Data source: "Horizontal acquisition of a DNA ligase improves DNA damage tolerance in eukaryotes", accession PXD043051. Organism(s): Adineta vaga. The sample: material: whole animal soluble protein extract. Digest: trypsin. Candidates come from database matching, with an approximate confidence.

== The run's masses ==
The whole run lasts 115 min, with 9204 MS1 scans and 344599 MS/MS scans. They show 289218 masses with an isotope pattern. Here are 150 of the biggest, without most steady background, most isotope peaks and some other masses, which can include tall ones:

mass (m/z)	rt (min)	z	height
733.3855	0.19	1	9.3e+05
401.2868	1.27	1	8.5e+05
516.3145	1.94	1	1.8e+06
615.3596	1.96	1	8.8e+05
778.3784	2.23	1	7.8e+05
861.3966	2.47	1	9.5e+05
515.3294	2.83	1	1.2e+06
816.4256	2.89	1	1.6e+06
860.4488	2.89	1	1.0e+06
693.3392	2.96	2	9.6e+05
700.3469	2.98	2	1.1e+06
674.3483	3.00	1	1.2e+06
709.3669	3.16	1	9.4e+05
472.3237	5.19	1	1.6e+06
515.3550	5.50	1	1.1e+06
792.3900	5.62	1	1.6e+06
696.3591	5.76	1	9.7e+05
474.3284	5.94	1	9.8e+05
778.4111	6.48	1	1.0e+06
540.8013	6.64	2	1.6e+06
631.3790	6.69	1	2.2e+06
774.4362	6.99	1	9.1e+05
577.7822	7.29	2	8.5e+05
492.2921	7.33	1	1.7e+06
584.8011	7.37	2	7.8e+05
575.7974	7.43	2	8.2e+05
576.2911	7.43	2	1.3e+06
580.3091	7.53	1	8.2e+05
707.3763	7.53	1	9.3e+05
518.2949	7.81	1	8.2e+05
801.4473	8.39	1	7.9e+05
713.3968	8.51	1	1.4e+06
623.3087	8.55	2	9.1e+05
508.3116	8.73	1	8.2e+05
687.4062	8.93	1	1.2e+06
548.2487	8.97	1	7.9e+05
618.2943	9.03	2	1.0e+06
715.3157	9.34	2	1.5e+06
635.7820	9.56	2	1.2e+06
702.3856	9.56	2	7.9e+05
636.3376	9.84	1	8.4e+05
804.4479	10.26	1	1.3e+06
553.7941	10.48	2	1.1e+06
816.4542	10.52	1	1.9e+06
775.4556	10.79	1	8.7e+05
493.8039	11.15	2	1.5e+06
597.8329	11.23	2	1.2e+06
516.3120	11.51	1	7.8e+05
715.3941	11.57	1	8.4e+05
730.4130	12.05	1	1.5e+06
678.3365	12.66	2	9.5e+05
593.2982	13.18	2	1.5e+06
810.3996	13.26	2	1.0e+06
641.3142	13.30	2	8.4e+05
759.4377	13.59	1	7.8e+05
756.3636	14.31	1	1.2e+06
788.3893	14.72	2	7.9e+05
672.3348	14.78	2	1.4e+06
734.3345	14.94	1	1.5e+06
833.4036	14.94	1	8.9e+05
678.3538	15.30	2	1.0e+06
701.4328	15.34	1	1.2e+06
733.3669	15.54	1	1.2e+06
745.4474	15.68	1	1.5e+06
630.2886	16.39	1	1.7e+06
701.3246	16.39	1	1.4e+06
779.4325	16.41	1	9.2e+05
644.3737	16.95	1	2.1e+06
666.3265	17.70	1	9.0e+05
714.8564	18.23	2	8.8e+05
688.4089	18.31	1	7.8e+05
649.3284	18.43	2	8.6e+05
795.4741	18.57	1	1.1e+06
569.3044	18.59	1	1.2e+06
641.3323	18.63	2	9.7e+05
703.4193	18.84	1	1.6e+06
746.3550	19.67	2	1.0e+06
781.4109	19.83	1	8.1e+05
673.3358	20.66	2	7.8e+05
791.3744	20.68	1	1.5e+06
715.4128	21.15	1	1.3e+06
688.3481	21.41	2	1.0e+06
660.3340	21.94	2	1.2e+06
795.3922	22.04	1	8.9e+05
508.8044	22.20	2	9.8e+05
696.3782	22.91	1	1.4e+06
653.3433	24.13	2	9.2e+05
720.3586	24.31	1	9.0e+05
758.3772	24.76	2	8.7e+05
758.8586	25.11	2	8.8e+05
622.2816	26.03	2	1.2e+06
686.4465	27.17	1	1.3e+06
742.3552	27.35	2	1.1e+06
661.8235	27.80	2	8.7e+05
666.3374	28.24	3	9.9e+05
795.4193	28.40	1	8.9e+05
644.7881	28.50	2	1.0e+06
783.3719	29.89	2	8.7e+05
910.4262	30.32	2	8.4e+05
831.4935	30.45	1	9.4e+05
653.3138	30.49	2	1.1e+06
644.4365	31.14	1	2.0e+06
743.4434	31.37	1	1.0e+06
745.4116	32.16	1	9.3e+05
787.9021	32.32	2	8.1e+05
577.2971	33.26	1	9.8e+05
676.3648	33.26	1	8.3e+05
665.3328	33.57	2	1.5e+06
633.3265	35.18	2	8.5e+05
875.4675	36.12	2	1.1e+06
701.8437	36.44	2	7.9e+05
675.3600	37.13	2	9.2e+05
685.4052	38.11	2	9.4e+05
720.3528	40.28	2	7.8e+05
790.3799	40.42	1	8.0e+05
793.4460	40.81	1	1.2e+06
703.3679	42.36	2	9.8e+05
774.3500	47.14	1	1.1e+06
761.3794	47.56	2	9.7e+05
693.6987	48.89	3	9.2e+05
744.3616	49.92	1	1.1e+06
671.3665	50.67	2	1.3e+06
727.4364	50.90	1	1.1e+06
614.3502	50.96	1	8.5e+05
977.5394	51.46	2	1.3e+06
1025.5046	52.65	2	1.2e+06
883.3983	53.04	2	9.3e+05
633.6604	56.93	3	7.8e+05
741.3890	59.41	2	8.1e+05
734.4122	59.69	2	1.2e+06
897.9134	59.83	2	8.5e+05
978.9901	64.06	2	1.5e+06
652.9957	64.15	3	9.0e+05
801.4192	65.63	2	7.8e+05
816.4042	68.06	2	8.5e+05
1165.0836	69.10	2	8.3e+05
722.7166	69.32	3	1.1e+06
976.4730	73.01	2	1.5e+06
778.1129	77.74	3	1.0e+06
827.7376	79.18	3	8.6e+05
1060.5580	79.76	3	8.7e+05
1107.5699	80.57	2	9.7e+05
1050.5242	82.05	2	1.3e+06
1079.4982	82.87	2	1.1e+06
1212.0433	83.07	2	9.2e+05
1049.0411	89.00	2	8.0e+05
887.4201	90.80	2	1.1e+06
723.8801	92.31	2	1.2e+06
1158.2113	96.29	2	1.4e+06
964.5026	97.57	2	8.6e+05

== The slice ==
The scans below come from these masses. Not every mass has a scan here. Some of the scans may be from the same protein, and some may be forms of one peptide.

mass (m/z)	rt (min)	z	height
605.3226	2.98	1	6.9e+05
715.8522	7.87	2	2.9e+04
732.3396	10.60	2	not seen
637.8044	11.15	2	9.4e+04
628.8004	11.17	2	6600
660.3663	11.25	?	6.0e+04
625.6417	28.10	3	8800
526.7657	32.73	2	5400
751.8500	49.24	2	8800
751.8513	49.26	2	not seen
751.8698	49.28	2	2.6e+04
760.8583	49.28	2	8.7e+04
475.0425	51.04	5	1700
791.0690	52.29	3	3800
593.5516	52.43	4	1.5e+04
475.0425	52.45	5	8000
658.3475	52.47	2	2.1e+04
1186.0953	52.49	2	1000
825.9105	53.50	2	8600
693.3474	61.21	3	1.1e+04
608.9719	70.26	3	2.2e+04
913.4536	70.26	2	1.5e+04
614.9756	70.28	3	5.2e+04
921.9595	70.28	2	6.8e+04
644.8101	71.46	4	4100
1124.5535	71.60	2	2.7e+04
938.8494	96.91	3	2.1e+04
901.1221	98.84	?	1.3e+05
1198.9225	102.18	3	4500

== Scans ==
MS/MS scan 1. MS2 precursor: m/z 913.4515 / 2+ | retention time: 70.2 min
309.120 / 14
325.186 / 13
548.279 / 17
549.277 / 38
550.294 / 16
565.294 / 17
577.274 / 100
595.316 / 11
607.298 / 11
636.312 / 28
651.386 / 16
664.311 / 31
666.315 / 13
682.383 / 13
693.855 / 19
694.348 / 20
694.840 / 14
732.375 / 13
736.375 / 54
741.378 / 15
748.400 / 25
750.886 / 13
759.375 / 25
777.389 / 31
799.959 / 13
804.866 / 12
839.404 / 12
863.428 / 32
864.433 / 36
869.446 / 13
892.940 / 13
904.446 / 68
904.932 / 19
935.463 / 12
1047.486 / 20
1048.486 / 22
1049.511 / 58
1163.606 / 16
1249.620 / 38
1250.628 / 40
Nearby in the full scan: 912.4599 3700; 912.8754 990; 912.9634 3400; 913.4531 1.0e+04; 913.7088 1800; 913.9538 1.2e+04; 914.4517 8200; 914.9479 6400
Sequence: (pyro)-QTNLHSLWDTVMIER (confident)
Protein: Aspergillus nuclease S(1) (EDS130_LOCUS20380, A0A814W9D5, Adineta ricciae)
Fragment assignments:
- 577.274: b5
- 904.446: precursor-H2O²⁺
- 1049.511: y8
- 1250.628: y10 iso1
- 1249.620: y10
- 549.277: a5
- 863.428: y7
- 664.311: b6
- 777.389: b7
- 636.312: a6
- 759.375: b7-H2O
- 748.400: y6
- 693.855: y11²⁺
- 904.932: precursor-NH3²⁺
- 548.279: y4
- 741.378: y12-H2O²⁺
- 309.120: b3-H2O

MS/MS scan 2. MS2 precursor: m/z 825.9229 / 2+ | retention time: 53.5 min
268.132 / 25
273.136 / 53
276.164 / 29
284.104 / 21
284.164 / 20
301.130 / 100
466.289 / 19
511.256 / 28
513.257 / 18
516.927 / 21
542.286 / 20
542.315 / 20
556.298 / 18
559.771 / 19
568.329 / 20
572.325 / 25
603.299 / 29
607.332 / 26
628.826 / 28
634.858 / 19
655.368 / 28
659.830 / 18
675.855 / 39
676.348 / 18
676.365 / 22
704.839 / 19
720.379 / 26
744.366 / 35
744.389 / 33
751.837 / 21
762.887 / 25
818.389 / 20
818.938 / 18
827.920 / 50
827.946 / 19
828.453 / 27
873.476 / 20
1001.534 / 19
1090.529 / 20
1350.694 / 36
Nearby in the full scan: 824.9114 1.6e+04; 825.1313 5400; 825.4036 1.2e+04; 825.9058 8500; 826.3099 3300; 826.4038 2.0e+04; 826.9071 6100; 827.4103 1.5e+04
Sequence: YHPIEEIHAWIDK (unlikely); or YHPLEEIHAWIDK (unlikely)
I/L variants: identical fragment masses.
Protein: Peptidase M14 domain-containing protein (EDS130_LOCUS8448, A0A813XRH6, Adineta ricciae), if the peptide is right
Fragment assignments for the first candidate:
- 301.130: b2
- 273.136: a2
- 675.855: y11²⁺
- 1350.694: y11
- 744.389: y12²⁺
- 511.256: b4
- 1090.529: b9

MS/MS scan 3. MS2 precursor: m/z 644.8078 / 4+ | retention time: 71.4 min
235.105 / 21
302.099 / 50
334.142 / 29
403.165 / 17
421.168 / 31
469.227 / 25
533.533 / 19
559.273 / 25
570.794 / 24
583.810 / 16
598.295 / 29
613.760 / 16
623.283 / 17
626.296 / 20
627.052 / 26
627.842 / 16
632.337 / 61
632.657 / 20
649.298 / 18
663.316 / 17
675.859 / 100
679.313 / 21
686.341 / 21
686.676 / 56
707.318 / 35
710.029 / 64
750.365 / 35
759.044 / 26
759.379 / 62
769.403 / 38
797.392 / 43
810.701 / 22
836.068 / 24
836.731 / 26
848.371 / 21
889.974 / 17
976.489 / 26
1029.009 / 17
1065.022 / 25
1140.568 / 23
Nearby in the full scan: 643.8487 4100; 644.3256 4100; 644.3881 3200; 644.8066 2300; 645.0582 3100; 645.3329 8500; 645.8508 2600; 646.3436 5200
Sequence: ADDFAYDKYHPIEEIHAWIDK (possible); or ADDFAYDKYHPLEEIHAWIDK (possible)
I/L variants: identical fragment masses.
Protein: Peptidase M14 domain-containing protein (EDS130_LOCUS8448, A0A813XRH6, Adineta ricciae)
Fragment assignments for the first candidate:
- 675.859: y11²⁺
- 710.029: y17³⁺
- 759.379: y18³⁺ iso1
- 632.337: y5
- 302.099: b3
- 797.392: y19³⁺
- 769.403: y6
- 334.142: internal DFA
- 598.295: y19⁴⁺
- 759.044: y18³⁺
- 627.052: y20⁴⁺
- 469.227: internal PIEE
- 570.794: y9²⁺
- 1140.568: y9
- 810.701: b20³⁺
- 686.341: y16³⁺
- 889.974: y14²⁺
- 1029.009: y16²⁺
- 613.760: b10²⁺

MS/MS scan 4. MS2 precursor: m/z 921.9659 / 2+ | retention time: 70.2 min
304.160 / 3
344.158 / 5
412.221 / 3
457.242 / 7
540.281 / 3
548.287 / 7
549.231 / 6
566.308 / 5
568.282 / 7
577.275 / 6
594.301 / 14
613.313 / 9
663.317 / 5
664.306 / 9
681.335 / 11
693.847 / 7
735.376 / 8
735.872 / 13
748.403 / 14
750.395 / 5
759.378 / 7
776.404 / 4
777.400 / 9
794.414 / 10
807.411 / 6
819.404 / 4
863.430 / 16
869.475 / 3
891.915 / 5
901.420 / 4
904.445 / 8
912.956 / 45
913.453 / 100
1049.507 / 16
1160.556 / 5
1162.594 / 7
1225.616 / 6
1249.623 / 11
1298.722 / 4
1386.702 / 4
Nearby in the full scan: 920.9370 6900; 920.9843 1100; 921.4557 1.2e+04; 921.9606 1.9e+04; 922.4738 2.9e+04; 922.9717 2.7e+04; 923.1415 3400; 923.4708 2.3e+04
Compared with scan 1, the neutral mass is about 17.03 Da heavier. Shared peaks include that scan's y4, y6, y7, y8, y10 and y11²⁺. Shifted by that mass: that scan's b5 to 594.301, b6 to 681.335, b7 to 794.414.
Sequence: QTNLHSLWDTVMIER (confident)
Protein: Aspergillus nuclease S(1) (EDS130_LOCUS20380, A0A814W9D5, Adineta ricciae)
Fragment assignments:
- 913.453: precursor-NH3²⁺
- 912.956: precursor-H2O²⁺
- 1049.507: y8
- 863.430: y7
- 748.403: y6
- 594.301: b5
- 681.335: b6
- 1249.623: y10
- 794.414: b7
- 664.306: b6-NH3
- 777.400: b7-NH3
- 1162.594: y9
- 457.242: b4
- 693.847: y11²⁺
- 548.287: y4
- 807.411: y13²⁺
- 577.275: b5-NH3
- 750.395: y12²⁺
- 344.158: b3
- 566.308: a5
- 663.317: b6-H2O
- 776.404: b7-H2O
- 1386.702: y11
- 304.160: y2

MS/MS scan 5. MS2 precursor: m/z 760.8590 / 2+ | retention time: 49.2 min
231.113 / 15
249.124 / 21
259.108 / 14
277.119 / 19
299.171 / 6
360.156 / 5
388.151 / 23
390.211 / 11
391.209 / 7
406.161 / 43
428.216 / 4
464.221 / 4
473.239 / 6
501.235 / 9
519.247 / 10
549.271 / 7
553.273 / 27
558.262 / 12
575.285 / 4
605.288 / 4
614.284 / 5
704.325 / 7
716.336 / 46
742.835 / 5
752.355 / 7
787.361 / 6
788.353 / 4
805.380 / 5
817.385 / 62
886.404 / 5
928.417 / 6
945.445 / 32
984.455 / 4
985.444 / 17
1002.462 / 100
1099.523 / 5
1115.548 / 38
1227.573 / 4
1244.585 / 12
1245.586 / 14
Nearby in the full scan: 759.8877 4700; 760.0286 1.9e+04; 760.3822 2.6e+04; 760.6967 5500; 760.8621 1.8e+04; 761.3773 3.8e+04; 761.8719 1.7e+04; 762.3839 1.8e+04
Sequence: EFELGQTYYNTR (confident)
Protein: Aspergillus nuclease S(1) (EDS130_LOCUS20380, A0A814W9D5, Adineta ricciae)
Fragment assignments:
- 1002.462: y8
- 817.385: y6
- 716.336: y5
- 406.161: b3
- 1115.548: y9
- 945.445: y7
- 553.273: y4
- 388.151: b3-H2O
- 249.124: a2
- 277.119: b2
- 985.444: y8-NH3
- 259.108: b2-H2O
- 1245.586: y10 iso1
- 1244.585: y10
- 558.262: b5-H2O
- 390.211: y3
- 519.247: b4
- 501.235: b4-H2O
- 704.325: b6
- 549.271: y9-H2O²⁺
- 299.171: internal LGQ
- 787.361: b7-H2O
- 928.417: y7-NH3
- 614.284: y10-NH3²⁺
- 805.380: b7
- 984.455: y8-H2O
- 428.216: internal ELGQ
- 1227.573: y10-NH3
- 464.221: y7-H2O²⁺
- 788.353: b7-NH3

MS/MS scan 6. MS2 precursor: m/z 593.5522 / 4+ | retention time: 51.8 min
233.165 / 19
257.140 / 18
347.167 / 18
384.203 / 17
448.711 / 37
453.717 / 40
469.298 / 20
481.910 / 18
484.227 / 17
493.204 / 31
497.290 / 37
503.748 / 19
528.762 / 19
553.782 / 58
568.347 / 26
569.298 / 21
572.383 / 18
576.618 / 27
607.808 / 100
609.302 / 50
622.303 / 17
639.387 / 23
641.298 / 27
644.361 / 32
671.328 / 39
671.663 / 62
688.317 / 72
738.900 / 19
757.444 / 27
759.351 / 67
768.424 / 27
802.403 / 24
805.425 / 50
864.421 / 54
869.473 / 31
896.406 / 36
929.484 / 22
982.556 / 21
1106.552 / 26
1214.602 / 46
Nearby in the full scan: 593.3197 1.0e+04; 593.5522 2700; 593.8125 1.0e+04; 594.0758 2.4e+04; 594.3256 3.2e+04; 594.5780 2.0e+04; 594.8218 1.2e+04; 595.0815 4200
Sequence: FLVHFIGDAHQPLHAGFHGDR (confident)
Protein: a variant or close relative of Aspergillus nuclease S(1) (EDS130_LOCUS20380, A0A814W9D5, Adineta ricciae)
Fragment assignments:
- 688.317: y6
- 759.351: y7
- 671.663: y18³⁺ iso1
- 553.782: y10²⁺
- 864.421: y16²⁺
- 609.302: y11-NH3²⁺
- 671.328: y18³⁺
- 497.290: b4
- 448.711: y8²⁺
- 896.406: y8
- 644.361: b5
- 576.618: y16³⁺
- 757.444: b6
- 1106.552: y10
- 929.484: b8
- 569.298: b10²⁺
- 503.748: y18⁴⁺
- 233.165: a2
- 347.167: y3
- 384.203: internal VHF
- 484.227: y4

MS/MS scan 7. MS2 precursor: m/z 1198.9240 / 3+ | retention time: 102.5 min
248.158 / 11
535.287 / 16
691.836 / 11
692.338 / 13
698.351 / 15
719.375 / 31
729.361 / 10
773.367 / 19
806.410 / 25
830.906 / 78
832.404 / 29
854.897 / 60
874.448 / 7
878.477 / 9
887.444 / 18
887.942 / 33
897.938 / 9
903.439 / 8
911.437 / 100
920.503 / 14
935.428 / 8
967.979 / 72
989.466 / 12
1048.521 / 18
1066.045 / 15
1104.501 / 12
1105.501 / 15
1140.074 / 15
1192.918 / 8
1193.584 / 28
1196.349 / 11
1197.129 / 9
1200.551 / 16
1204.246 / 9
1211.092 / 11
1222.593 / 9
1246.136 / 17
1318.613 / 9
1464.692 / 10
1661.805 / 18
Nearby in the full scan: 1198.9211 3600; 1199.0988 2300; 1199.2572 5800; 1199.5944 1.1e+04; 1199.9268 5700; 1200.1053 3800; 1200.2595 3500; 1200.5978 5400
Sequence: not identified

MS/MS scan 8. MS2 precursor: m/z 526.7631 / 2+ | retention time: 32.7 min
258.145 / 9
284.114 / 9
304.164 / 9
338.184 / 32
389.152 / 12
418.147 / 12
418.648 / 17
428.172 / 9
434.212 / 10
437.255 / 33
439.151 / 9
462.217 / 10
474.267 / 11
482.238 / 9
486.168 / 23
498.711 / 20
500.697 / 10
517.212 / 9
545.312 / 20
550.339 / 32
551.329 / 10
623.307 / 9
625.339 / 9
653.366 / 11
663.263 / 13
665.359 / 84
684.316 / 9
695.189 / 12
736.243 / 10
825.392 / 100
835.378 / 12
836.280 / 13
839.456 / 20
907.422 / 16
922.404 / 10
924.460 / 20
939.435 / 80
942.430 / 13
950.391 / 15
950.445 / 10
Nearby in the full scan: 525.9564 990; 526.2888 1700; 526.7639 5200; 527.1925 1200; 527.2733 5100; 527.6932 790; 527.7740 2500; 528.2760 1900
Sequence: LNC(cam)DLVYR (confident)
Protein: Aspergillus nuclease S(1) (EDS130_LOCUS20380, A0A814W9D5, Adineta ricciae)
Fragment assignments:
- 825.392: y6
- 665.359: y5
- 939.435: y7
- 437.255: y3
- 338.184: y2
- 550.339: y4
- 486.168: b4-NH3
- 389.152: internal C(cam)DL
- 922.404: y7-NH3

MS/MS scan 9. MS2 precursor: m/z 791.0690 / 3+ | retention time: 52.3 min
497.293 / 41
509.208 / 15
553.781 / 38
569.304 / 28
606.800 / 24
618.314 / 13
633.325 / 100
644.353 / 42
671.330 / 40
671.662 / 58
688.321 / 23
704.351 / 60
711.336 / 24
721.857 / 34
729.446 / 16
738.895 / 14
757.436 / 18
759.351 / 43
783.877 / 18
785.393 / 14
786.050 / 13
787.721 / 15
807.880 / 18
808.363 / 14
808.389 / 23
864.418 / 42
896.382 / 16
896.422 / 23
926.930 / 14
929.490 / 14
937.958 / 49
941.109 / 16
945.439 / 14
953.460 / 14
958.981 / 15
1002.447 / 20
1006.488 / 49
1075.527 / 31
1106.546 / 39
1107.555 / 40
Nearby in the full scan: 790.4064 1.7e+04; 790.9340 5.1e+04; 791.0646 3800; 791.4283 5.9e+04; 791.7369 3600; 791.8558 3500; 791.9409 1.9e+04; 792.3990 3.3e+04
The same neutral mass as scan 6, in a different charge state. Recurring here: scan 6's b10²⁺, y6, y7, y8, y10, y10²⁺, y16²⁺ and y18³⁺.
Sequence: FLVHFIGDAHQPLHAGFHGDR (confident)
Protein: a variant or close relative of Aspergillus nuclease S(1) (EDS130_LOCUS20380, A0A814W9D5, Adineta ricciae)
Fragment assignments:
- 633.325: b11²⁺
- 704.351: y19³⁺
- 671.662: y18³⁺ iso1
- 1006.488: y18²⁺
- 937.958: y17²⁺
- 759.351: y7
- 864.418: y16²⁺
- 644.353: b5
- 497.293: b4
- 1107.555: y10 iso1
- 671.330: y18³⁺
- 1106.546: y10
- 553.781: y10²⁺
- 721.857: y13²⁺
- 569.304: b10²⁺
- 896.422: y8
- 688.321: y6
- 807.880: y15²⁺
- 757.436: b6
- 729.446: a6
- 929.490: b8
- 785.393: precursor-NH3³⁺

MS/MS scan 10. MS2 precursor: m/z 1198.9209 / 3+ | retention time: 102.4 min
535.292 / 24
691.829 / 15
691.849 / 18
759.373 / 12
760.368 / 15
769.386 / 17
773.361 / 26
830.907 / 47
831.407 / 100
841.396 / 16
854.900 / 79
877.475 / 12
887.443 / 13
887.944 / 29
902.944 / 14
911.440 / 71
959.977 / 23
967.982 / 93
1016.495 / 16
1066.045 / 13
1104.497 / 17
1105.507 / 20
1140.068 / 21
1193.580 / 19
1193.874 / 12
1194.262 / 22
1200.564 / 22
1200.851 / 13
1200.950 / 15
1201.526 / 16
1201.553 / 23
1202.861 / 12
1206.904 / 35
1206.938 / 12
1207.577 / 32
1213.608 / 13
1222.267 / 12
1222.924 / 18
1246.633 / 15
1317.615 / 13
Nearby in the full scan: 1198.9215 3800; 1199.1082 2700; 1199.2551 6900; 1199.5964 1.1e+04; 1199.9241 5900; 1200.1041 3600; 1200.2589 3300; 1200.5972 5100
Sequence: no confident match

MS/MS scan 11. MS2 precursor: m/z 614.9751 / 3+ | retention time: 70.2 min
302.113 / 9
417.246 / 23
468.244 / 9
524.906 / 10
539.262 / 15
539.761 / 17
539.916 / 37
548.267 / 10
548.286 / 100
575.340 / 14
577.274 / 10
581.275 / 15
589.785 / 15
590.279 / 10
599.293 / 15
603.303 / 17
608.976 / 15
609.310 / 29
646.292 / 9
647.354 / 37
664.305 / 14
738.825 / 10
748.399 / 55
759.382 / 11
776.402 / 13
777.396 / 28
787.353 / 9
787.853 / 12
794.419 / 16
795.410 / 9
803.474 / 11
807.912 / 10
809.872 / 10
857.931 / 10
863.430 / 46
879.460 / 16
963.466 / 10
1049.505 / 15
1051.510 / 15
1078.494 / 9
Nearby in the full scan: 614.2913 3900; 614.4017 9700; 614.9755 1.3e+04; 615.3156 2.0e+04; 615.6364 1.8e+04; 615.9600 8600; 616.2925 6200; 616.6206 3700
The same neutral mass as scan 4, at another charge and at about the same time. The peaks in common include that scan's b7, y4, y6, y7 and y8.
Sequence: QTNLHSLWDTVMIER (confident)
Protein: Aspergillus nuclease S(1) (EDS130_LOCUS20380, A0A814W9D5, Adineta ricciae)
Fragment assignments:
- 548.286: y4
- 748.399: y6
- 863.430: y7
- 647.354: y5
- 609.310: precursor-NH3³⁺
- 777.396: b7-NH3
- 417.246: y3
- 539.761: b9-H2O²⁺ iso1
- 794.419: b7
- 608.976: precursor-H2O³⁺
- 539.262: b9-H2O²⁺
- 589.785: b10-H2O²⁺
- 1049.505: y8
- 664.305: b6-NH3
- 776.402: b7-H2O
- 577.274: b5-NH3
- 963.466: b8-NH3
- 857.931: y14²⁺
- 548.267: b9²⁺
- 590.279: b10-NH3²⁺
- 1078.494: b9-NH3
- 302.113: internal WD

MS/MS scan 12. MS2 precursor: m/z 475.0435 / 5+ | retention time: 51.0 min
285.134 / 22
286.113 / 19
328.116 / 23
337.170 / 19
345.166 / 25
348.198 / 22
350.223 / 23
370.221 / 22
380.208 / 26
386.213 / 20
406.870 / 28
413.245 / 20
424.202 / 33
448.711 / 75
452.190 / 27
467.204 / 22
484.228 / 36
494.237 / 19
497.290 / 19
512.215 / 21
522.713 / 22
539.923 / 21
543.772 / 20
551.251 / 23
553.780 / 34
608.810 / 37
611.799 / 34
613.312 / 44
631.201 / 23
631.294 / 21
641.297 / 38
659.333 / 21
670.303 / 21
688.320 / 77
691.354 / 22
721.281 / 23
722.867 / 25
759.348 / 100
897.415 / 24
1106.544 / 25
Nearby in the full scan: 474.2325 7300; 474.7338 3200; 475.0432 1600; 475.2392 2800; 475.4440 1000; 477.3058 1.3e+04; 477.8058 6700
Same neutral mass as scan 6, at another charge. Shared peaks include scan 6's b4, y4, y6, y7, y8²⁺, y10 and y10²⁺.
Sequence: FLVHFIGDAHQPLHAGFHGDR (probable)
Protein: a variant or close relative of Aspergillus nuclease S(1) (EDS130_LOCUS20380, A0A814W9D5, Adineta ricciae)
Fragment assignments:
- 759.348: y7
- 688.320: y6
- 448.711: y8²⁺
- 608.810: y11-H2O²⁺
- 484.228: y4
- 553.780: y10²⁺
- 452.190: internal DAHQ
- 1106.544: y10
- 370.221: b6-H2O²⁺
- 467.204: y4-NH3
- 285.134: internal HF
- 670.303: y6-H2O
- 631.294: y5
- 337.170: y9³⁺
- 497.290: b4

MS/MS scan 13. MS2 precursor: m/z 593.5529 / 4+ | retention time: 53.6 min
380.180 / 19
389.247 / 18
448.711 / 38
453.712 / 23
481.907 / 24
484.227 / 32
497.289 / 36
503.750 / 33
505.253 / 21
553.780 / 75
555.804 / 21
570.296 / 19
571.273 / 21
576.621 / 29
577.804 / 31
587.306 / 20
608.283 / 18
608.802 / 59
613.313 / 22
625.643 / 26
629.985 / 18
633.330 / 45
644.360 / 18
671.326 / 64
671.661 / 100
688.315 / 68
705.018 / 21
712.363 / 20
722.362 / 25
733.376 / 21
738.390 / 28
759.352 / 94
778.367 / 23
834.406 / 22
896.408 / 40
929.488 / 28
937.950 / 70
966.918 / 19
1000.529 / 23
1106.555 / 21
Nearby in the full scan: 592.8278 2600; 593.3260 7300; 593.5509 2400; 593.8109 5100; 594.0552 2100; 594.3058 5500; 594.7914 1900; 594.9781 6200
Same neutral mass as scan 12, at another charge, but 3 min later. Recurring here: scan 12's b4, y4, y6, y7, y8²⁺, y10 and y10²⁺.
Sequence: FLVHFIGDAHQPLHAGFHGDR (confident)
Protein: a variant or close relative of Aspergillus nuclease S(1) (EDS130_LOCUS20380, A0A814W9D5, Adineta ricciae)
Fragment assignments:
- 671.661: y18³⁺ iso1
- 759.352: y7
- 553.780: y10²⁺
- 937.950: y17²⁺
- 688.315: y6
- 671.326: y18³⁺
- 608.802: y11-H2O²⁺
- 633.330: b11²⁺
- 896.408: y8
- 448.711: y8²⁺
- 497.289: b4
- 503.750: y18⁴⁺
- 484.227: y4
- 576.621: y16³⁺
- 738.390: b13²⁺
- 929.488: b8
- 625.643: y17³⁺
- 1000.529: b9
- 1106.555: y10
- 505.253: y9²⁺
- 380.180: y7²⁺
- 644.360: b5
- 629.985: b17³⁺

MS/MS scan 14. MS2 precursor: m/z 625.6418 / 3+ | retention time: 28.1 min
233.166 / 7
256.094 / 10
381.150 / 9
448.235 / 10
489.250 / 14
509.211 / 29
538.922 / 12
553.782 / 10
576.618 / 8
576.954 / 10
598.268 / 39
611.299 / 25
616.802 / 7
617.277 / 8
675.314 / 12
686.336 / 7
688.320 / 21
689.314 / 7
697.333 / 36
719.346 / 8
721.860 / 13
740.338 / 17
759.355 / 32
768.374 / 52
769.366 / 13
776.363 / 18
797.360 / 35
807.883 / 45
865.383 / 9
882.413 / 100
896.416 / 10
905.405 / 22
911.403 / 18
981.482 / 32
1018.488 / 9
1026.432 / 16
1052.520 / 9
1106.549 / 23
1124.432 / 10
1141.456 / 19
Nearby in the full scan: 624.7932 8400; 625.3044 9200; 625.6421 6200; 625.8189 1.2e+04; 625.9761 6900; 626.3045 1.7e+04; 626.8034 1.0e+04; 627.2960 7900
Against scan 6, the neutral mass is about 496.28 Da lighter. Shared peaks include that scan's y6, y7, y8, y10, y10²⁺ and y16³⁺.
Sequence: FIGDAHQPLHAGFHGDR (probable)
Protein: a variant or close relative of Aspergillus nuclease S(1) (EDS130_LOCUS20380, A0A814W9D5, Adineta ricciae)
Fragment assignments:
- 807.883: y15²⁺
- 759.355: y7
- 1106.549: y10
- 688.320: y6
- 769.366: b7
- 721.860: y13²⁺
- 538.922: y15³⁺
- 553.782: y10²⁺
- 576.954: y16³⁺ iso1
- 896.416: y8
- 576.618: y16³⁺
- 686.336: y12²⁺
- 233.166: a2

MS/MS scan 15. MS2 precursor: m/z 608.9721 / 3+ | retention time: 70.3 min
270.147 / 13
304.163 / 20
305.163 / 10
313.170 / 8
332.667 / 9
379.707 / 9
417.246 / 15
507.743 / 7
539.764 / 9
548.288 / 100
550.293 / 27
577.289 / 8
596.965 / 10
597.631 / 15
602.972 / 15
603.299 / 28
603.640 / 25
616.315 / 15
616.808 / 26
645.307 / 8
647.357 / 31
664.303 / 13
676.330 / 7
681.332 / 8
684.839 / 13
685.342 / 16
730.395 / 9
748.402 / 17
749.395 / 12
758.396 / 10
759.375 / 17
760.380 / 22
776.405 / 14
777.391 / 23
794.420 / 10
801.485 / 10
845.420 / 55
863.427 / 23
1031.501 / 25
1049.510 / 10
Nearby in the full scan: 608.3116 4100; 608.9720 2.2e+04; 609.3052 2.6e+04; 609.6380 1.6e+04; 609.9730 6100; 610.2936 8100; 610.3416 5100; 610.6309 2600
Relative to scan 11, the neutral mass is about 18.01 Da lighter. The peaks in common include scan 11's b7, y3, y4, y5 and y6. Shifted by that mass: scan 11's y7 to 845.420, y8 to 1031.501.
Sequence: QTNLHSLWD(-h2o)TVMIER (likely); or QTNLHSLWDT(-h2o)VMIER (unlikely)
These differ only in where the modification sits.
Protein: Aspergillus nuclease S(1) (EDS130_LOCUS20380, A0A814W9D5, Adineta ricciae)
Fragment assignments for the first candidate:
- 548.288: y4
- 845.420: y7
- 647.357: y5
- 603.299: precursor-NH3³⁺
- 1031.501: y8
- 777.391: b7-NH3
- 304.163: y2
- 748.402: y6
- 685.342: y11²⁺ iso1
- 616.315: y10²⁺
- 417.246: y3
- 602.972: precursor-H2O³⁺
- 776.405: b7-H2O
- 664.303: b6-NH3
- 684.839: y11²⁺
- 794.420: b7
- 730.395: y6-H2O
- 681.332: b6
- 676.330: y11-NH3²⁺
- 507.743: y8-NH3²⁺

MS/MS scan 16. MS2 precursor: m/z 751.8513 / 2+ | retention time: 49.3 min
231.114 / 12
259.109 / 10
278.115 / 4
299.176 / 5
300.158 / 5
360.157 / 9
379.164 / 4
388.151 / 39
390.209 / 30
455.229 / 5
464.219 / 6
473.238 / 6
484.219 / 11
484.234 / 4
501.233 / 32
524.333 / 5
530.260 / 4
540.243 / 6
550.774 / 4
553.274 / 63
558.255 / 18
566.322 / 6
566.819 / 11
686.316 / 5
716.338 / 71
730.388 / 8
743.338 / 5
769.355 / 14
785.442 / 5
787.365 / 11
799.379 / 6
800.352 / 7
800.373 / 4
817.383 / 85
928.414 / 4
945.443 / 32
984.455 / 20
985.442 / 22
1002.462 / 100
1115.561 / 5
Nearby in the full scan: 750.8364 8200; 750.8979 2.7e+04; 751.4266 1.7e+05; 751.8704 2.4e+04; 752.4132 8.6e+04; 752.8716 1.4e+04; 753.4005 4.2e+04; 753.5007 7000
Against scan 5, this peptide measures about 18.02 Da lighter. Recurring here: that scan's y3, y4, y5, y6, y7, y8 and y9. Shifted by that mass: scan 5's b2 to 259.109, b3 to 388.151, b4 to 501.233, b6 to 686.316, b7 to 787.365.
Sequence: (pyro)-EFELGQTYYNTR (likely)
Protein: Aspergillus nuclease S(1) (EDS130_LOCUS20380, A0A814W9D5, Adineta ricciae), if the peptide is right
Fragment assignments:
- 1002.462: y8
- 817.383: y6
- 716.338: y5
- 553.274: y4
- 388.151: b3
- 945.443: y7
- 501.233: b4
- 390.209: y3
- 985.442: y8-NH3
- 984.455: y8-H2O
- 558.255: b5
- 769.355: b7-H2O
- 231.114: a2
- 787.365: b7
- 259.109: b2
- 360.157: a3
- 800.352: y6-NH3
- 473.238: a4
- 799.379: y6-H2O
- 464.219: y7-H2O²⁺
- 540.243: b5-H2O
- 686.316: b6
- 743.338: precursor-NH3²⁺
- 1115.561: y9
- 300.158: internal ELG
- 278.115: internal YN
- 379.164: internal YNT
- 530.260: a5
- 928.414: y7-NH3

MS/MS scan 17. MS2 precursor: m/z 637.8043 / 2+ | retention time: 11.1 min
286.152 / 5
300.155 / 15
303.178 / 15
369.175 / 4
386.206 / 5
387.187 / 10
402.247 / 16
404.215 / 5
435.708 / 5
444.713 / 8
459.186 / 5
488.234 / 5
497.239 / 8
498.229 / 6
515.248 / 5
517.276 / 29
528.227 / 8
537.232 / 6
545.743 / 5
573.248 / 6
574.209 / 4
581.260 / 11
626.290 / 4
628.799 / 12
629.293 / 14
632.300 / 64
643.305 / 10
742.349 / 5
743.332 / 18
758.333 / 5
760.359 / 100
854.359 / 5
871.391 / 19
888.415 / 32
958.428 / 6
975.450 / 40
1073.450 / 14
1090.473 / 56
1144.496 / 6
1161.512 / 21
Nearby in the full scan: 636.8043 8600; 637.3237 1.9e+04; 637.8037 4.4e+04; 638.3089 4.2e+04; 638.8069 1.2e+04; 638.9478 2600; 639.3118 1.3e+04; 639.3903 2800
Sequence: LADSQQDDVQR (confident)
Protein: Aspergillus nuclease S(1) (EDS130_LOCUS20380, A0A814W9D5, Adineta ricciae)
Fragment assignments:
- 760.359: y6
- 632.300: y5
- 1090.473: y9
- 975.450: y8
- 888.415: y7
- 517.276: y4
- 1161.512: y10
- 871.391: y7-NH3
- 743.332: y6-NH3
- 402.247: y3
- 303.178: y2
- 300.155: b3
- 1073.450: y9-NH3
- 629.293: precursor-NH3²⁺
- 628.799: precursor-H2O²⁺
- 581.260: y10²⁺
- 387.187: b4
- 643.305: b6
- 497.239: b5-H2O
- 444.713: y7²⁺
- 1144.496: y10-NH3
- 537.232: y9-NH3²⁺
- 958.428: y8-NH3
- 488.234: y8²⁺
- 515.248: b5
- 459.186: internal DSQQ
- 742.349: y6-H2O
- 435.708: y7-H2O²⁺
- 545.743: y9²⁺
- 758.333: b7
- 286.152: y2-NH3
- 369.175: b4-H2O

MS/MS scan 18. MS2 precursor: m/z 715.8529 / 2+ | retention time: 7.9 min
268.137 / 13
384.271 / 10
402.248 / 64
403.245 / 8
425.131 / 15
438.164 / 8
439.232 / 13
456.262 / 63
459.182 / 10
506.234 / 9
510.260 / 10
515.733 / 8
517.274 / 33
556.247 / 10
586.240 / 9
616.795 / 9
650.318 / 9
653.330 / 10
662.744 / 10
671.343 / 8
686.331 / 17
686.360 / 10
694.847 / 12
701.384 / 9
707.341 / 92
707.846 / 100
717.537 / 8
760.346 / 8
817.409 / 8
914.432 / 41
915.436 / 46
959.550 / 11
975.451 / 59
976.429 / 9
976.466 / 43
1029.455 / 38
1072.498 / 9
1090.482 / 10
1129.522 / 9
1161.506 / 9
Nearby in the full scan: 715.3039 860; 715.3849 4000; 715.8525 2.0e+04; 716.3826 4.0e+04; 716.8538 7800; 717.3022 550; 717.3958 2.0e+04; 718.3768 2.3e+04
Relative to scan 17, the neutral mass is about 156.10 Da heavier. Recurring here: scan 17's y3, y4, y6, y8, y9 and y10. Shifted by that mass: that scan's b3 to 456.262 (b4 here), b5 to 671.343 (b6 here), b7 to 914.432 (b8 here).
Sequence: RLADSQQDDVQR (confident)
Protein: Aspergillus nuclease S(1) (EDS130_LOCUS20380, A0A814W9D5, Adineta ricciae)
Fragment assignments:
- 707.846: precursor-NH3²⁺ iso1
- 707.341: precursor-NH3²⁺
- 402.248: y3
- 456.262: b4
- 975.451: y8
- 915.436: b8 iso1
- 914.432: b8
- 1029.455: b9
- 517.274: y4
- 439.232: b4-NH3
- 556.247: b10-NH3²⁺
- 653.330: b6-H2O
- 459.182: internal DSQQ
- 1090.482: y9
- 506.234: b9-H2O²⁺
- 1161.506: y10
- 760.346: y6
- 671.343: b6

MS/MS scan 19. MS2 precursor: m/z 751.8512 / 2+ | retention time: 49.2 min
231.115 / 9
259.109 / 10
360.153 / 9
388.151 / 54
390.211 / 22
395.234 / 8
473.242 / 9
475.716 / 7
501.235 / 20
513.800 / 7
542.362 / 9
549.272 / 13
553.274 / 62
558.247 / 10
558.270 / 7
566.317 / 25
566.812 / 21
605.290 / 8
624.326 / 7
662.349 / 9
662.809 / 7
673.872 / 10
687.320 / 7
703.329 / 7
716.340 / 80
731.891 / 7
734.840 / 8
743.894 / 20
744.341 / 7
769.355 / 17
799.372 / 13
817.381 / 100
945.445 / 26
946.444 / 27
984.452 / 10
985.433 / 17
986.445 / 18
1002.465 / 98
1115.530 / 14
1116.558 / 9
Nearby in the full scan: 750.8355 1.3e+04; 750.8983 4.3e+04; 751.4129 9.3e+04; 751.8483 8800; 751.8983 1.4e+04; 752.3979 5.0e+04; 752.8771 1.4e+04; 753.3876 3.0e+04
Compared with scan 5, this peptide measures about 18.02 Da lighter. Recurring here: scan 5's y3, y4, y5, y6, y7 and y8. Moved by the same mass: scan 5's b2 to 259.109, b3 to 388.151, b4 to 501.235.
Sequence: (pyro)-EFELGQTYYNTR (likely)
Protein: Aspergillus nuclease S(1) (EDS130_LOCUS20380, A0A814W9D5, Adineta ricciae), if the peptide is right
Fragment assignments:
- 817.381: y6
- 1002.465: y8
- 716.340: y5
- 553.274: y4
- 388.151: b3
- 946.444: y7 iso1
- 945.445: y7
- 390.211: y3
- 501.235: b4
- 986.445: y8-NH3 iso1
- 985.433: y8-NH3
- 769.355: b7-H2O
- 799.372: y6-H2O
- 549.272: y9-H2O²⁺
- 558.247: b5
- 984.452: y8-H2O
- 259.109: b2
- 231.115: a2
- 360.153: a3
- 473.242: a4
- 687.320: y11-H2O²⁺
- 558.270: y9²⁺

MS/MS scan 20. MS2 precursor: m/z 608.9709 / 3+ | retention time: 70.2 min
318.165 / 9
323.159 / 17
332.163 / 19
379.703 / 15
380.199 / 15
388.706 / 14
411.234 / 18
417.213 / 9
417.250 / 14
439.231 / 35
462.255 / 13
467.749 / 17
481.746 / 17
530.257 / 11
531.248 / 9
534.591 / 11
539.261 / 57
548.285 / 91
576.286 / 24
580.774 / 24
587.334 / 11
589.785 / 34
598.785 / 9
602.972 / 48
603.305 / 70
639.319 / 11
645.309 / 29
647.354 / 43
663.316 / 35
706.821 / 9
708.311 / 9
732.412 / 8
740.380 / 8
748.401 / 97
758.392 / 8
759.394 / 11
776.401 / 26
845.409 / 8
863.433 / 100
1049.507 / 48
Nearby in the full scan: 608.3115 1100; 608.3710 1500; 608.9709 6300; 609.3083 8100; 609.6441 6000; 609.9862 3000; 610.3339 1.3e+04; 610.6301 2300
Relative to scan 11, the neutral mass is about 18.01 Da lighter. Recurring here: that scan's y3, y4, y5, y6, y7 and y8. Moved by the same mass, divided by the ion's charge: scan 11's b7 to 776.401, b9²⁺ to 539.261.
Sequence: QT(-h2o)NLHSLWDTVMIER (possible); or QTNLHS(-h2o)LWDTVMIER (unlikely)
These differ only in where the modification sits.
Protein: Aspergillus nuclease S(1) (EDS130_LOCUS20380, A0A814W9D5, Adineta ricciae)
Fragment assignments for the first candidate:
- 863.433: y7
- 748.401: y6
- 548.285: y4
- 603.305: precursor-NH3³⁺
- 539.261: b9²⁺
- 1049.507: y8
- 602.972: precursor-H2O³⁺
- 647.354: y5
- 439.231: b4
- 663.316: b6
- 589.785: b10²⁺
- 645.309: b6-H2O
- 776.401: b7
- 576.286: b5
- 580.774: b10-H2O²⁺
- 332.163: b6²⁺
- 411.234: a4
- 481.746: b8²⁺
- 323.159: b6-H2O²⁺
- 379.703: b7-H2O²⁺
- 380.199: b7-NH3²⁺
- 388.706: b7²⁺
- 417.250: y3
- 530.257: b9-H2O²⁺
- 639.319: b11²⁺
- 758.392: b7-H2O
- 845.409: y7-H2O

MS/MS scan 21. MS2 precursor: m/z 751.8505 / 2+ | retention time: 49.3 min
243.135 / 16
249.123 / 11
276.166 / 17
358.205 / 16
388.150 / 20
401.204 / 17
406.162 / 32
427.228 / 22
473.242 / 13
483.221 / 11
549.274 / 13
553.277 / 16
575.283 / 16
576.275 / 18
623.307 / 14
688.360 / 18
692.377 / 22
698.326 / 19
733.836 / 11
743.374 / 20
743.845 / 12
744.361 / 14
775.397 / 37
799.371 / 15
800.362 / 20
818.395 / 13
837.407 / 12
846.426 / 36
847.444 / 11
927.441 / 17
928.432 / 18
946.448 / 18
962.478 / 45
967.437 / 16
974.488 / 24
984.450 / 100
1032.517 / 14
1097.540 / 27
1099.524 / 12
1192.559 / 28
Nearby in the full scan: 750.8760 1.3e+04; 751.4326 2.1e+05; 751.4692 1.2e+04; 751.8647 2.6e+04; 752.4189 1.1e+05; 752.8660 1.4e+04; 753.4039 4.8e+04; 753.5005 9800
Sequence: EFELGQT(-h2o)YYNTR (unlikely); or EFELGQTYYNT(-h2o)R (unlikely)
These differ only in where the modification sits.
Protein: Aspergillus nuclease S(1) (EDS130_LOCUS20380, A0A814W9D5, Adineta ricciae), if the peptide is right
Fragment assignments for the first candidate:
- 984.450: y8
- 406.162: b3
- 1097.540: y9
- 388.150: b3-H2O
- 698.326: y5-H2O
- 576.275: b5
- 927.441: y7
- 276.166: y2
- 553.277: y4
- 967.437: y8-NH3
- 799.371: y6
- 549.274: y9²⁺
- 249.123: a2

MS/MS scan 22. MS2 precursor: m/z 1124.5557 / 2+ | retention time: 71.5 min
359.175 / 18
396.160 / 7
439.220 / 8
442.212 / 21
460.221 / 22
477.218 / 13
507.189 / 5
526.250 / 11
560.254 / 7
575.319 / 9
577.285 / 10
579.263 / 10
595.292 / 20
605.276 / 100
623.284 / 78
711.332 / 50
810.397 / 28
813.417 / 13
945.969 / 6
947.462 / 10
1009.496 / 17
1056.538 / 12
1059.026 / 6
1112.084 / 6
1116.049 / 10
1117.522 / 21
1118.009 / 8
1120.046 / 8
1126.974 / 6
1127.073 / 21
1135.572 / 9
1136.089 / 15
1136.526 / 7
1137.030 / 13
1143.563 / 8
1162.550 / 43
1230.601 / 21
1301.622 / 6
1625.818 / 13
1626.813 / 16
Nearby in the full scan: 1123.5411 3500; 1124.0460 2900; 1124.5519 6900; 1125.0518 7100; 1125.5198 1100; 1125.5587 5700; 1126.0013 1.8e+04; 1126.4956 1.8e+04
Sequence: MVQTYPNLASSFVVGQSYEK (confident)
Protein: Peptidase M14 domain-containing protein (EDS130_LOCUS8448, A0A813XRH6, Adineta ricciae)
Fragment assignments:
- 605.276: b5-H2O
- 623.284: b5
- 711.332: y6
- 810.397: y7
- 460.221: b4
- 442.212: b4-H2O
- 1230.601: y11
- 595.292: a5
- 359.175: b3
- 1009.496: y18²⁺
- 1626.813: y15 iso1
- 813.417: y15²⁺
- 1625.818: y15
- 1056.538: y9
- 526.250: y4
- 947.462: b8
- 1116.049: precursor-NH3²⁺
- 1143.563: y10
- 439.220: y3
- 1301.622: y12
- 1059.026: y19²⁺

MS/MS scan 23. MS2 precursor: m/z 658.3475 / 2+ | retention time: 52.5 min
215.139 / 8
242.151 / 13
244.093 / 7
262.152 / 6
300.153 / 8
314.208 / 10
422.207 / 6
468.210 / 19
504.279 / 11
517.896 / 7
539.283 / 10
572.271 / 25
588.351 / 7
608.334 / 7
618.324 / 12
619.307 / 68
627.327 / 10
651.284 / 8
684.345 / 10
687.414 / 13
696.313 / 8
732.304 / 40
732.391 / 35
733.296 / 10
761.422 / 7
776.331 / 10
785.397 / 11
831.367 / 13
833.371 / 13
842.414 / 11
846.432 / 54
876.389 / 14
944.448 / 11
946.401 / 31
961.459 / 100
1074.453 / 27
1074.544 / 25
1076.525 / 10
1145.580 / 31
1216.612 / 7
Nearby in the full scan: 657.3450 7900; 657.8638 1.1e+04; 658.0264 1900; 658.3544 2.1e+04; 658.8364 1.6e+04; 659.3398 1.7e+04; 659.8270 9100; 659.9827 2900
Sequence: VAALDNIDELSR (confident)
Protein: LRP2-binding protein (EDS130_LOCUS28622, A0A815AR44, Adineta ricciae)
Fragment assignments:
- 961.459: y8
- 619.307: y5
- 846.432: y7
- 732.391: y6
- 1145.580: y10
- 1074.544: y9
- 242.151: b3
- 504.279: y4
- 1216.612: y11
- 262.152: y2
Likely also present: ELGADVC(cam)FDYK/2 at m/z 658.80, with y4 572.271, y5 732.304, y6 831.367, y7 946.401, y9 1074.453

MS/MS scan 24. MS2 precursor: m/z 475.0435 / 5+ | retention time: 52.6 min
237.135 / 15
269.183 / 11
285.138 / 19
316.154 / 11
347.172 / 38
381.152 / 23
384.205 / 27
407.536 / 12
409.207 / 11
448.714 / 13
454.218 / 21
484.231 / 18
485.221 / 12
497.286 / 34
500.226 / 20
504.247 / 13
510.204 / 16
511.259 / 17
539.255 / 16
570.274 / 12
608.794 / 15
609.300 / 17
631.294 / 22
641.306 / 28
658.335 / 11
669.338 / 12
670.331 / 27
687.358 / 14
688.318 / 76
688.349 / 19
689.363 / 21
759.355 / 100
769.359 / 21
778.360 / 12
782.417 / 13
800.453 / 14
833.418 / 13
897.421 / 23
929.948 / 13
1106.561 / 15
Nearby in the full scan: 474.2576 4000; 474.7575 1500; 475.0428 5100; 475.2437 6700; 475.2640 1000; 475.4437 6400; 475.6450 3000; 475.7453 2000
Same precursor as scan 12, but 2 min later. Recurring here: scan 12's b4, y4, y5, y6, y7, y8²⁺ and y10.
Sequence: FLVHFIGDAHQPLHAGFHGDR (probable)
Protein: a variant or close relative of Aspergillus nuclease S(1) (EDS130_LOCUS20380, A0A814W9D5, Adineta ricciae)
Fragment assignments:
- 759.355: y7
- 688.318: y6
- 347.172: y3
- 497.286: b4
- 384.205: internal VHF
- 381.152: internal GDAH
- 631.294: y5
- 285.138: internal HF
- 484.231: y4
- 609.300: y11-NH3²⁺
- 608.794: y11-H2O²⁺
- 237.135: internal VH
- 1106.561: y10
- 448.714: y8²⁺
- 316.154: y5²⁺

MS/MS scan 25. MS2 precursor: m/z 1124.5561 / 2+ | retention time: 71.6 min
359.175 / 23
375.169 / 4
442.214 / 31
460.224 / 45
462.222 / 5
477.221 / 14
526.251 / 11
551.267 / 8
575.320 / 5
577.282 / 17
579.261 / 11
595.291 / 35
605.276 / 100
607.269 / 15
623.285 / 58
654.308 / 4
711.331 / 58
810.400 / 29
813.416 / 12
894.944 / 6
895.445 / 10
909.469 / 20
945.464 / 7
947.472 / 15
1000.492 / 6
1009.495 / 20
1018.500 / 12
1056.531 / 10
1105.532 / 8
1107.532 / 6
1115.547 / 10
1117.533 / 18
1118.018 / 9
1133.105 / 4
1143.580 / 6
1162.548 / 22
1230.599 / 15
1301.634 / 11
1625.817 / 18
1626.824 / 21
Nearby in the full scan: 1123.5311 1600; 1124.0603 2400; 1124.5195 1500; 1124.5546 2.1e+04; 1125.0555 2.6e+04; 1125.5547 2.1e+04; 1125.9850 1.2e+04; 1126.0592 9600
Same precursor as scan 22 and at about the same time. Shared peaks include scan 22's y7, y9, y10, y11, y12, y15, y15²⁺ and y18²⁺.
Sequence: MVQTYPNLASSFVVGQSYEK (confident)
Protein: Peptidase M14 domain-containing protein (EDS130_LOCUS8448, A0A813XRH6, Adineta ricciae)
Fragment assignments:
- 605.276: b5-H2O
- 623.285: b5
- 711.331: y6
- 460.224: b4
- 595.291: a5
- 442.214: b4-H2O
- 810.400: y7
- 359.175: b3
- 1626.824: y15 iso1
- 1009.495: y18²⁺
- 909.469: y8
- 1625.817: y15
- 1230.599: y11
- 947.472: b8
- 1018.500: b9
- 813.416: y15²⁺
- 526.251: y4
- 1301.634: y12
- 1056.531: y9
- 895.445: y16²⁺ iso1
- 1115.547: precursor-H2O²⁺
- 1105.532: b10
- 945.464: y17²⁺
- 1143.580: y10
- 1000.492: b9-H2O
- 894.944: y16²⁺
- 375.169: internal YPN
- 654.308: y5

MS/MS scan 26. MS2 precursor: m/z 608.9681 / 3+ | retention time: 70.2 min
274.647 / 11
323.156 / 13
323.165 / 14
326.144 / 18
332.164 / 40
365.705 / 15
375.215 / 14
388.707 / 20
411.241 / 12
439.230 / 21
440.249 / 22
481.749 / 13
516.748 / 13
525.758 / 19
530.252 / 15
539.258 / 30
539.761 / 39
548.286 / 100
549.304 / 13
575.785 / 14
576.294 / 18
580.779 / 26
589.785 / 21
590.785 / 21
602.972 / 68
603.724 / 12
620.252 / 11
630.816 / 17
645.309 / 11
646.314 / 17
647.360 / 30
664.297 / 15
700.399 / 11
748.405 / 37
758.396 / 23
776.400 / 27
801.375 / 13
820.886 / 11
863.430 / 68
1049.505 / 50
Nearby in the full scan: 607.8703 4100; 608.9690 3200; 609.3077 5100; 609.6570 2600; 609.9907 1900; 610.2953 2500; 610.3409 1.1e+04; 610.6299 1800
Against scan 11, the neutral mass is about 18.02 Da lighter. Recurring here: scan 11's y4, y5, y6, y7 and y8. Shifted by that mass, divided by the ion's charge: scan 11's b7 to 776.400, b9²⁺ to 539.258.
Sequence: QTNLHS(-h2o)LWDTVMIER (possible); or QT(-h2o)NLHSLWDTVMIER (unlikely)
These differ only in where the modification sits.
Protein: Aspergillus nuclease S(1) (EDS130_LOCUS20380, A0A814W9D5, Adineta ricciae)
Fragment assignments for the first candidate:
- 548.286: y4
- 602.972: precursor-H2O³⁺
- 863.430: y7
- 1049.505: y8
- 332.164: b6²⁺
- 539.761: b9²⁺ iso1
- 748.405: y6
- 539.258: b9²⁺
- 647.360: y5
- 776.400: b7
- 580.779: b10-H2O²⁺
- 758.396: b7-H2O
- 439.230: b4-H2O
- 589.785: b10²⁺
- 388.707: b7²⁺
- 326.144: b3-H2O
- 576.294: b5-H2O
- 530.252: b9-H2O²⁺
- 365.705: y6-H2O²⁺
- 323.156: b6-H2O²⁺
- 516.748: y8-NH3²⁺
- 481.749: b8²⁺
- 645.309: b6-H2O
- 274.647: y4²⁺

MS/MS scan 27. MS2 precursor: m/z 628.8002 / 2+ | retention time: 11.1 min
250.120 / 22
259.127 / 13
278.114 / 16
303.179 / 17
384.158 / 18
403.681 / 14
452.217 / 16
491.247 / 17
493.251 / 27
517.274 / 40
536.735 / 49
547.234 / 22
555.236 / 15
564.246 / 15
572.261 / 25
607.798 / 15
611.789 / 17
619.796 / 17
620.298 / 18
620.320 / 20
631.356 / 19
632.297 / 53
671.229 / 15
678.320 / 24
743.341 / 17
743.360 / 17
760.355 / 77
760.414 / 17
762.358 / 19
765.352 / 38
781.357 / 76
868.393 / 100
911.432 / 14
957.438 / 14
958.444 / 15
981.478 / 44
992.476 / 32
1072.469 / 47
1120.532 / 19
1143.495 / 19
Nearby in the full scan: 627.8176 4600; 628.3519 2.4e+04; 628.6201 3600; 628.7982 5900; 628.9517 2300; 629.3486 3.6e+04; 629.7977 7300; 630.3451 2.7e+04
Compared with scan 17, this peptide measures about 18.01 Da lighter. Shared peaks include that scan's y2, y4, y5 and y6. Shifted by that mass, divided by the ion's charge: that scan's y8 to 957.438, y9 to 1072.469, y9²⁺ to 536.735, y10 to 1143.495, y10²⁺ to 572.261.
Sequence: LADS(-h2o)QQDDVQR (probable)
Protein: Aspergillus nuclease S(1) (EDS130_LOCUS20380, A0A814W9D5, Adineta ricciae)
Fragment assignments:
- 760.355: y6
- 632.297: y5
- 536.735: y9²⁺
- 1072.469: y9
- 517.274: y4
- 572.261: y10²⁺
- 1143.495: y10
- 620.298: precursor-H2O²⁺ iso1
- 303.179: y2
- 619.796: precursor-H2O²⁺
- 743.341: y6-NH3
- 958.444: y8 iso1
- 957.438: y8

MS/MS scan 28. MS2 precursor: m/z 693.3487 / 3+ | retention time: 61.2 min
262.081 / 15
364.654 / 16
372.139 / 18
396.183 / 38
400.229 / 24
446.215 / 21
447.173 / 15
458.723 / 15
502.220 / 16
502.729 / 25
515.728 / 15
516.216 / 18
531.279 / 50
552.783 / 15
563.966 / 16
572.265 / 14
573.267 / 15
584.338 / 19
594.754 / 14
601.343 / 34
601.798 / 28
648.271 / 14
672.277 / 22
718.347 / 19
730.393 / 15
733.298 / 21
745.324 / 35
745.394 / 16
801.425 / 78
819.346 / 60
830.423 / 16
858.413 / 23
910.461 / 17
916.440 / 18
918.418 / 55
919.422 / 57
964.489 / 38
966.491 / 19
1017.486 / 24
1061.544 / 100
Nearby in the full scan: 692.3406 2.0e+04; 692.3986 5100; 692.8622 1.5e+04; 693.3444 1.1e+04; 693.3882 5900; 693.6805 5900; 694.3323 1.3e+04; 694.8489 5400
Sequence: GKDPNC(cam)FVVPYAEFHIGK (probable)
Protein: LRP2-binding protein (EDS130_LOCUS28622, A0A815AR44, Adineta ricciae)
Fragment assignments:
- 1061.544: y9
- 801.425: y7
- 819.346: b7
- 919.422: b8 iso1
- 918.418: b8
- 531.279: y9²⁺
- 964.489: y8
- 601.343: y5
- 1017.486: b9
- 672.277: b6
- 730.393: y6

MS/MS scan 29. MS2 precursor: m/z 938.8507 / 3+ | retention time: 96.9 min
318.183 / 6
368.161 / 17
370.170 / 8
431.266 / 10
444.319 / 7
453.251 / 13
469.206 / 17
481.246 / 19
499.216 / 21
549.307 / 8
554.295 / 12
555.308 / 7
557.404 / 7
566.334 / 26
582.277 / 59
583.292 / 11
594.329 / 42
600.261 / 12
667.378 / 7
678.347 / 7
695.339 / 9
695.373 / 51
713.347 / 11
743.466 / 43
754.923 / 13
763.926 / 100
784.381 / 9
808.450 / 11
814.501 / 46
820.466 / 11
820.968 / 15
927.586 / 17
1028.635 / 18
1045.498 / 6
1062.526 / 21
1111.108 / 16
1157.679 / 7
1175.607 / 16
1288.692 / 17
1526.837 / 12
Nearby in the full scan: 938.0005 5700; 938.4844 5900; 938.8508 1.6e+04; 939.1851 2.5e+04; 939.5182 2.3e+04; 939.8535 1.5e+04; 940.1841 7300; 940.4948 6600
Sequence: YGFLLPENQIIPSGQETLAGELALLK (possible); or YGFLLPENQILPSGQETLAGELALLK (possible)
I/L variants: identical fragment masses.
Protein: Peptidase M14 domain-containing protein (EDS130_LOCUS8448, A0A813XRH6, Adineta ricciae)
Fragment assignments for the first candidate:
- 763.926: y15²⁺
- 695.373: internal PENQII
- 814.501: y8
- 743.466: y7
- 594.329: b5
- 566.334: a5
- 499.216: internal PSGQE
- 1062.526: b9
- 481.246: b4
- 1028.635: y10
- 1288.692: b11
- 927.586: y9
- 368.161: b3
- 469.206: internal PENQ
- 1111.108: y21²⁺
- 1175.607: b10
- 820.968: y16²⁺ iso1
- 453.251: a4
- 754.923: y15-H2O²⁺
- 600.261: internal PSGQET
- 1526.837: y15
- 820.466: y16²⁺
- 431.266: internal GFLL
- 370.170: internal PSGQ
- 1157.679: y11
- 557.404: y5
- 444.319: y4
- 318.183: internal GFL
- 1045.498: b9-NH3

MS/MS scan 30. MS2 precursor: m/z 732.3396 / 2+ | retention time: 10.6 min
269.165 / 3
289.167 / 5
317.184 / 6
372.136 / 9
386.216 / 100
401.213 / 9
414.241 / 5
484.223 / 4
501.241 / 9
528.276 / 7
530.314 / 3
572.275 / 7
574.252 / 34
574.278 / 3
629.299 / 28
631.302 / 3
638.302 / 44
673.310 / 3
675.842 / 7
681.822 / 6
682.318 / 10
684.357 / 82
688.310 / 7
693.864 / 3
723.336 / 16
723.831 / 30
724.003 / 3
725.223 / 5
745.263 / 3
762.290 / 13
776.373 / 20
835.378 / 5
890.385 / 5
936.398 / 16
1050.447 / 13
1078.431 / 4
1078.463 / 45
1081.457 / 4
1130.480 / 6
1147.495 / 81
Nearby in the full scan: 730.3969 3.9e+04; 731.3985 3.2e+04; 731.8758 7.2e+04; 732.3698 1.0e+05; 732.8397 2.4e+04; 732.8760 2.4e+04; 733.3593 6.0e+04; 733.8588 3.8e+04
Sequence: TSKPNC(cam)FGADPNR (confident)
Protein: a variant or close relative of Peptidase M14 domain-containing protein (EDS130_LOCUS8448, A0A813XRH6, Adineta ricciae)
Fragment assignments:
- 386.216: y3
- 1147.495: y10
- 1078.463: b10
- 638.302: y11²⁺
- 574.252: y10²⁺
- 723.831: precursor-NH3²⁺
- 629.299: y6
- 776.373: y7
- 723.336: precursor-H2O²⁺
- 936.398: y8
- 1050.447: y9
- 372.136: internal PNC(cam)
- 501.241: y4
- 572.275: y5
- 528.276: b5
- 688.310: b6
- 1130.480: y10-NH3
- 317.184: b3
- 681.822: y12²⁺
- 835.378: b7
- 414.241: b4
- 289.167: y2
- 484.223: y4-NH3
- 673.310: y12-NH3²⁺

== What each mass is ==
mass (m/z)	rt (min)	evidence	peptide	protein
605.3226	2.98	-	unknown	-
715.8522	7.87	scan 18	RLADSQQDDVQR	Aspergillus nuclease S(1) (A0A814W9D5)
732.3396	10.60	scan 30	TSKPNC(cam)FGADPNR	a variant or close relative of Peptidase M14 domain-containing protein (A0A813XRH6)
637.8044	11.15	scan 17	LADSQQDDVQR	Aspergillus nuclease S(1) (A0A814W9D5)
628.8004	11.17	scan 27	LADS(-h2o)QQDDVQR	Aspergillus nuclease S(1) (A0A814W9D5)
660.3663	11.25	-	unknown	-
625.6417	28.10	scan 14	FIGDAHQPLHAGFHGDR	a variant or close relative of Aspergillus nuclease S(1) (A0A814W9D5)
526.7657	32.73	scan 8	LNC(cam)DLVYR	Aspergillus nuclease S(1) (A0A814W9D5)
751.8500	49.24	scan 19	(pyro)-EFELGQTYYNTR (uncertain)	Aspergillus nuclease S(1) (A0A814W9D5), if the peptide is right
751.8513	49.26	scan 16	(pyro)-EFELGQTYYNTR (uncertain)	Aspergillus nuclease S(1) (A0A814W9D5), if the peptide is right
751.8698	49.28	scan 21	EFELGQT(-h2o)YYNTR (only a guess)	Aspergillus nuclease S(1) (A0A814W9D5), if the peptide is right
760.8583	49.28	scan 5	EFELGQTYYNTR	Aspergillus nuclease S(1) (A0A814W9D5)
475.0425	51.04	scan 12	FLVHFIGDAHQPLHAGFHGDR	a variant or close relative of Aspergillus nuclease S(1) (A0A814W9D5)
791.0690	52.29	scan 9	FLVHFIGDAHQPLHAGFHGDR	a variant or close relative of Aspergillus nuclease S(1) (A0A814W9D5)
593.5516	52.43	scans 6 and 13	FLVHFIGDAHQPLHAGFHGDR	a variant or close relative of Aspergillus nuclease S(1) (A0A814W9D5)
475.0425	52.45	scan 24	FLVHFIGDAHQPLHAGFHGDR	a variant or close relative of Aspergillus nuclease S(1) (A0A814W9D5)
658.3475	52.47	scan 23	VAALDNIDELSR	LRP2-binding protein (A0A815AR44)
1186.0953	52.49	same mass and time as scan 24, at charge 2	FLVHFIGDAHQPLHAGFHGDR	a variant or close relative of Aspergillus nuclease S(1) (A0A814W9D5)
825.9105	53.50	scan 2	YHPIEEIHAWIDK (only a guess)	Peptidase M14 domain-containing protein (A0A813XRH6), if the peptide is right
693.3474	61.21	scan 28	GKDPNC(cam)FVVPYAEFHIGK	LRP2-binding protein (A0A815AR44)
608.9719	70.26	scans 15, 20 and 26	QTNLHSLWD(-h2o)TVMIER (site uncertain)	Aspergillus nuclease S(1) (A0A814W9D5)
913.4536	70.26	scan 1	(pyro)-QTNLHSLWDTVMIER	Aspergillus nuclease S(1) (A0A814W9D5)
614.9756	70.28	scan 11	QTNLHSLWDTVMIER	Aspergillus nuclease S(1) (A0A814W9D5)
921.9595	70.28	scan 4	QTNLHSLWDTVMIER	Aspergillus nuclease S(1) (A0A814W9D5)
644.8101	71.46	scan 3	ADDFAYDKYHPIEEIHAWIDK (I or L uncertain)	Peptidase M14 domain-containing protein (A0A813XRH6)
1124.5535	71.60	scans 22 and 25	MVQTYPNLASSFVVGQSYEK	Peptidase M14 domain-containing protein (A0A813XRH6)
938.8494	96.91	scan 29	YGFLLPENQIIPSGQETLAGELALLK (I or L uncertain)	Peptidase M14 domain-containing protein (A0A813XRH6)
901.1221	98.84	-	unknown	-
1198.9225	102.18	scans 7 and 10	unknown	-

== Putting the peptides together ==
- Scans 1, 4, 5, 6, 8, 9, 11, 12, 13, 14, 15, 17, 18, 20, 24, 26 and 27: 7 peptides of Aspergillus nuclease S(1) (EDS130_LOCUS20380, A0A814W9D5, Adineta ricciae) or of its close relatives. Scans 16, 19 and 21 may belong here too.
- Scans 3, 22, 25, 29 and 30: 4 peptides of Peptidase M14 domain-containing protein (EDS130_LOCUS8448, A0A813XRH6, Adineta ricciae) or of its close relatives. Scan 2 may belong here too.
- Scans 23 and 28: 2 peptides of LRP2-binding protein (EDS130_LOCUS28622, A0A815AR44, Adineta ricciae). These scans cover residues 140-157 and 287-298 of its 362 residues.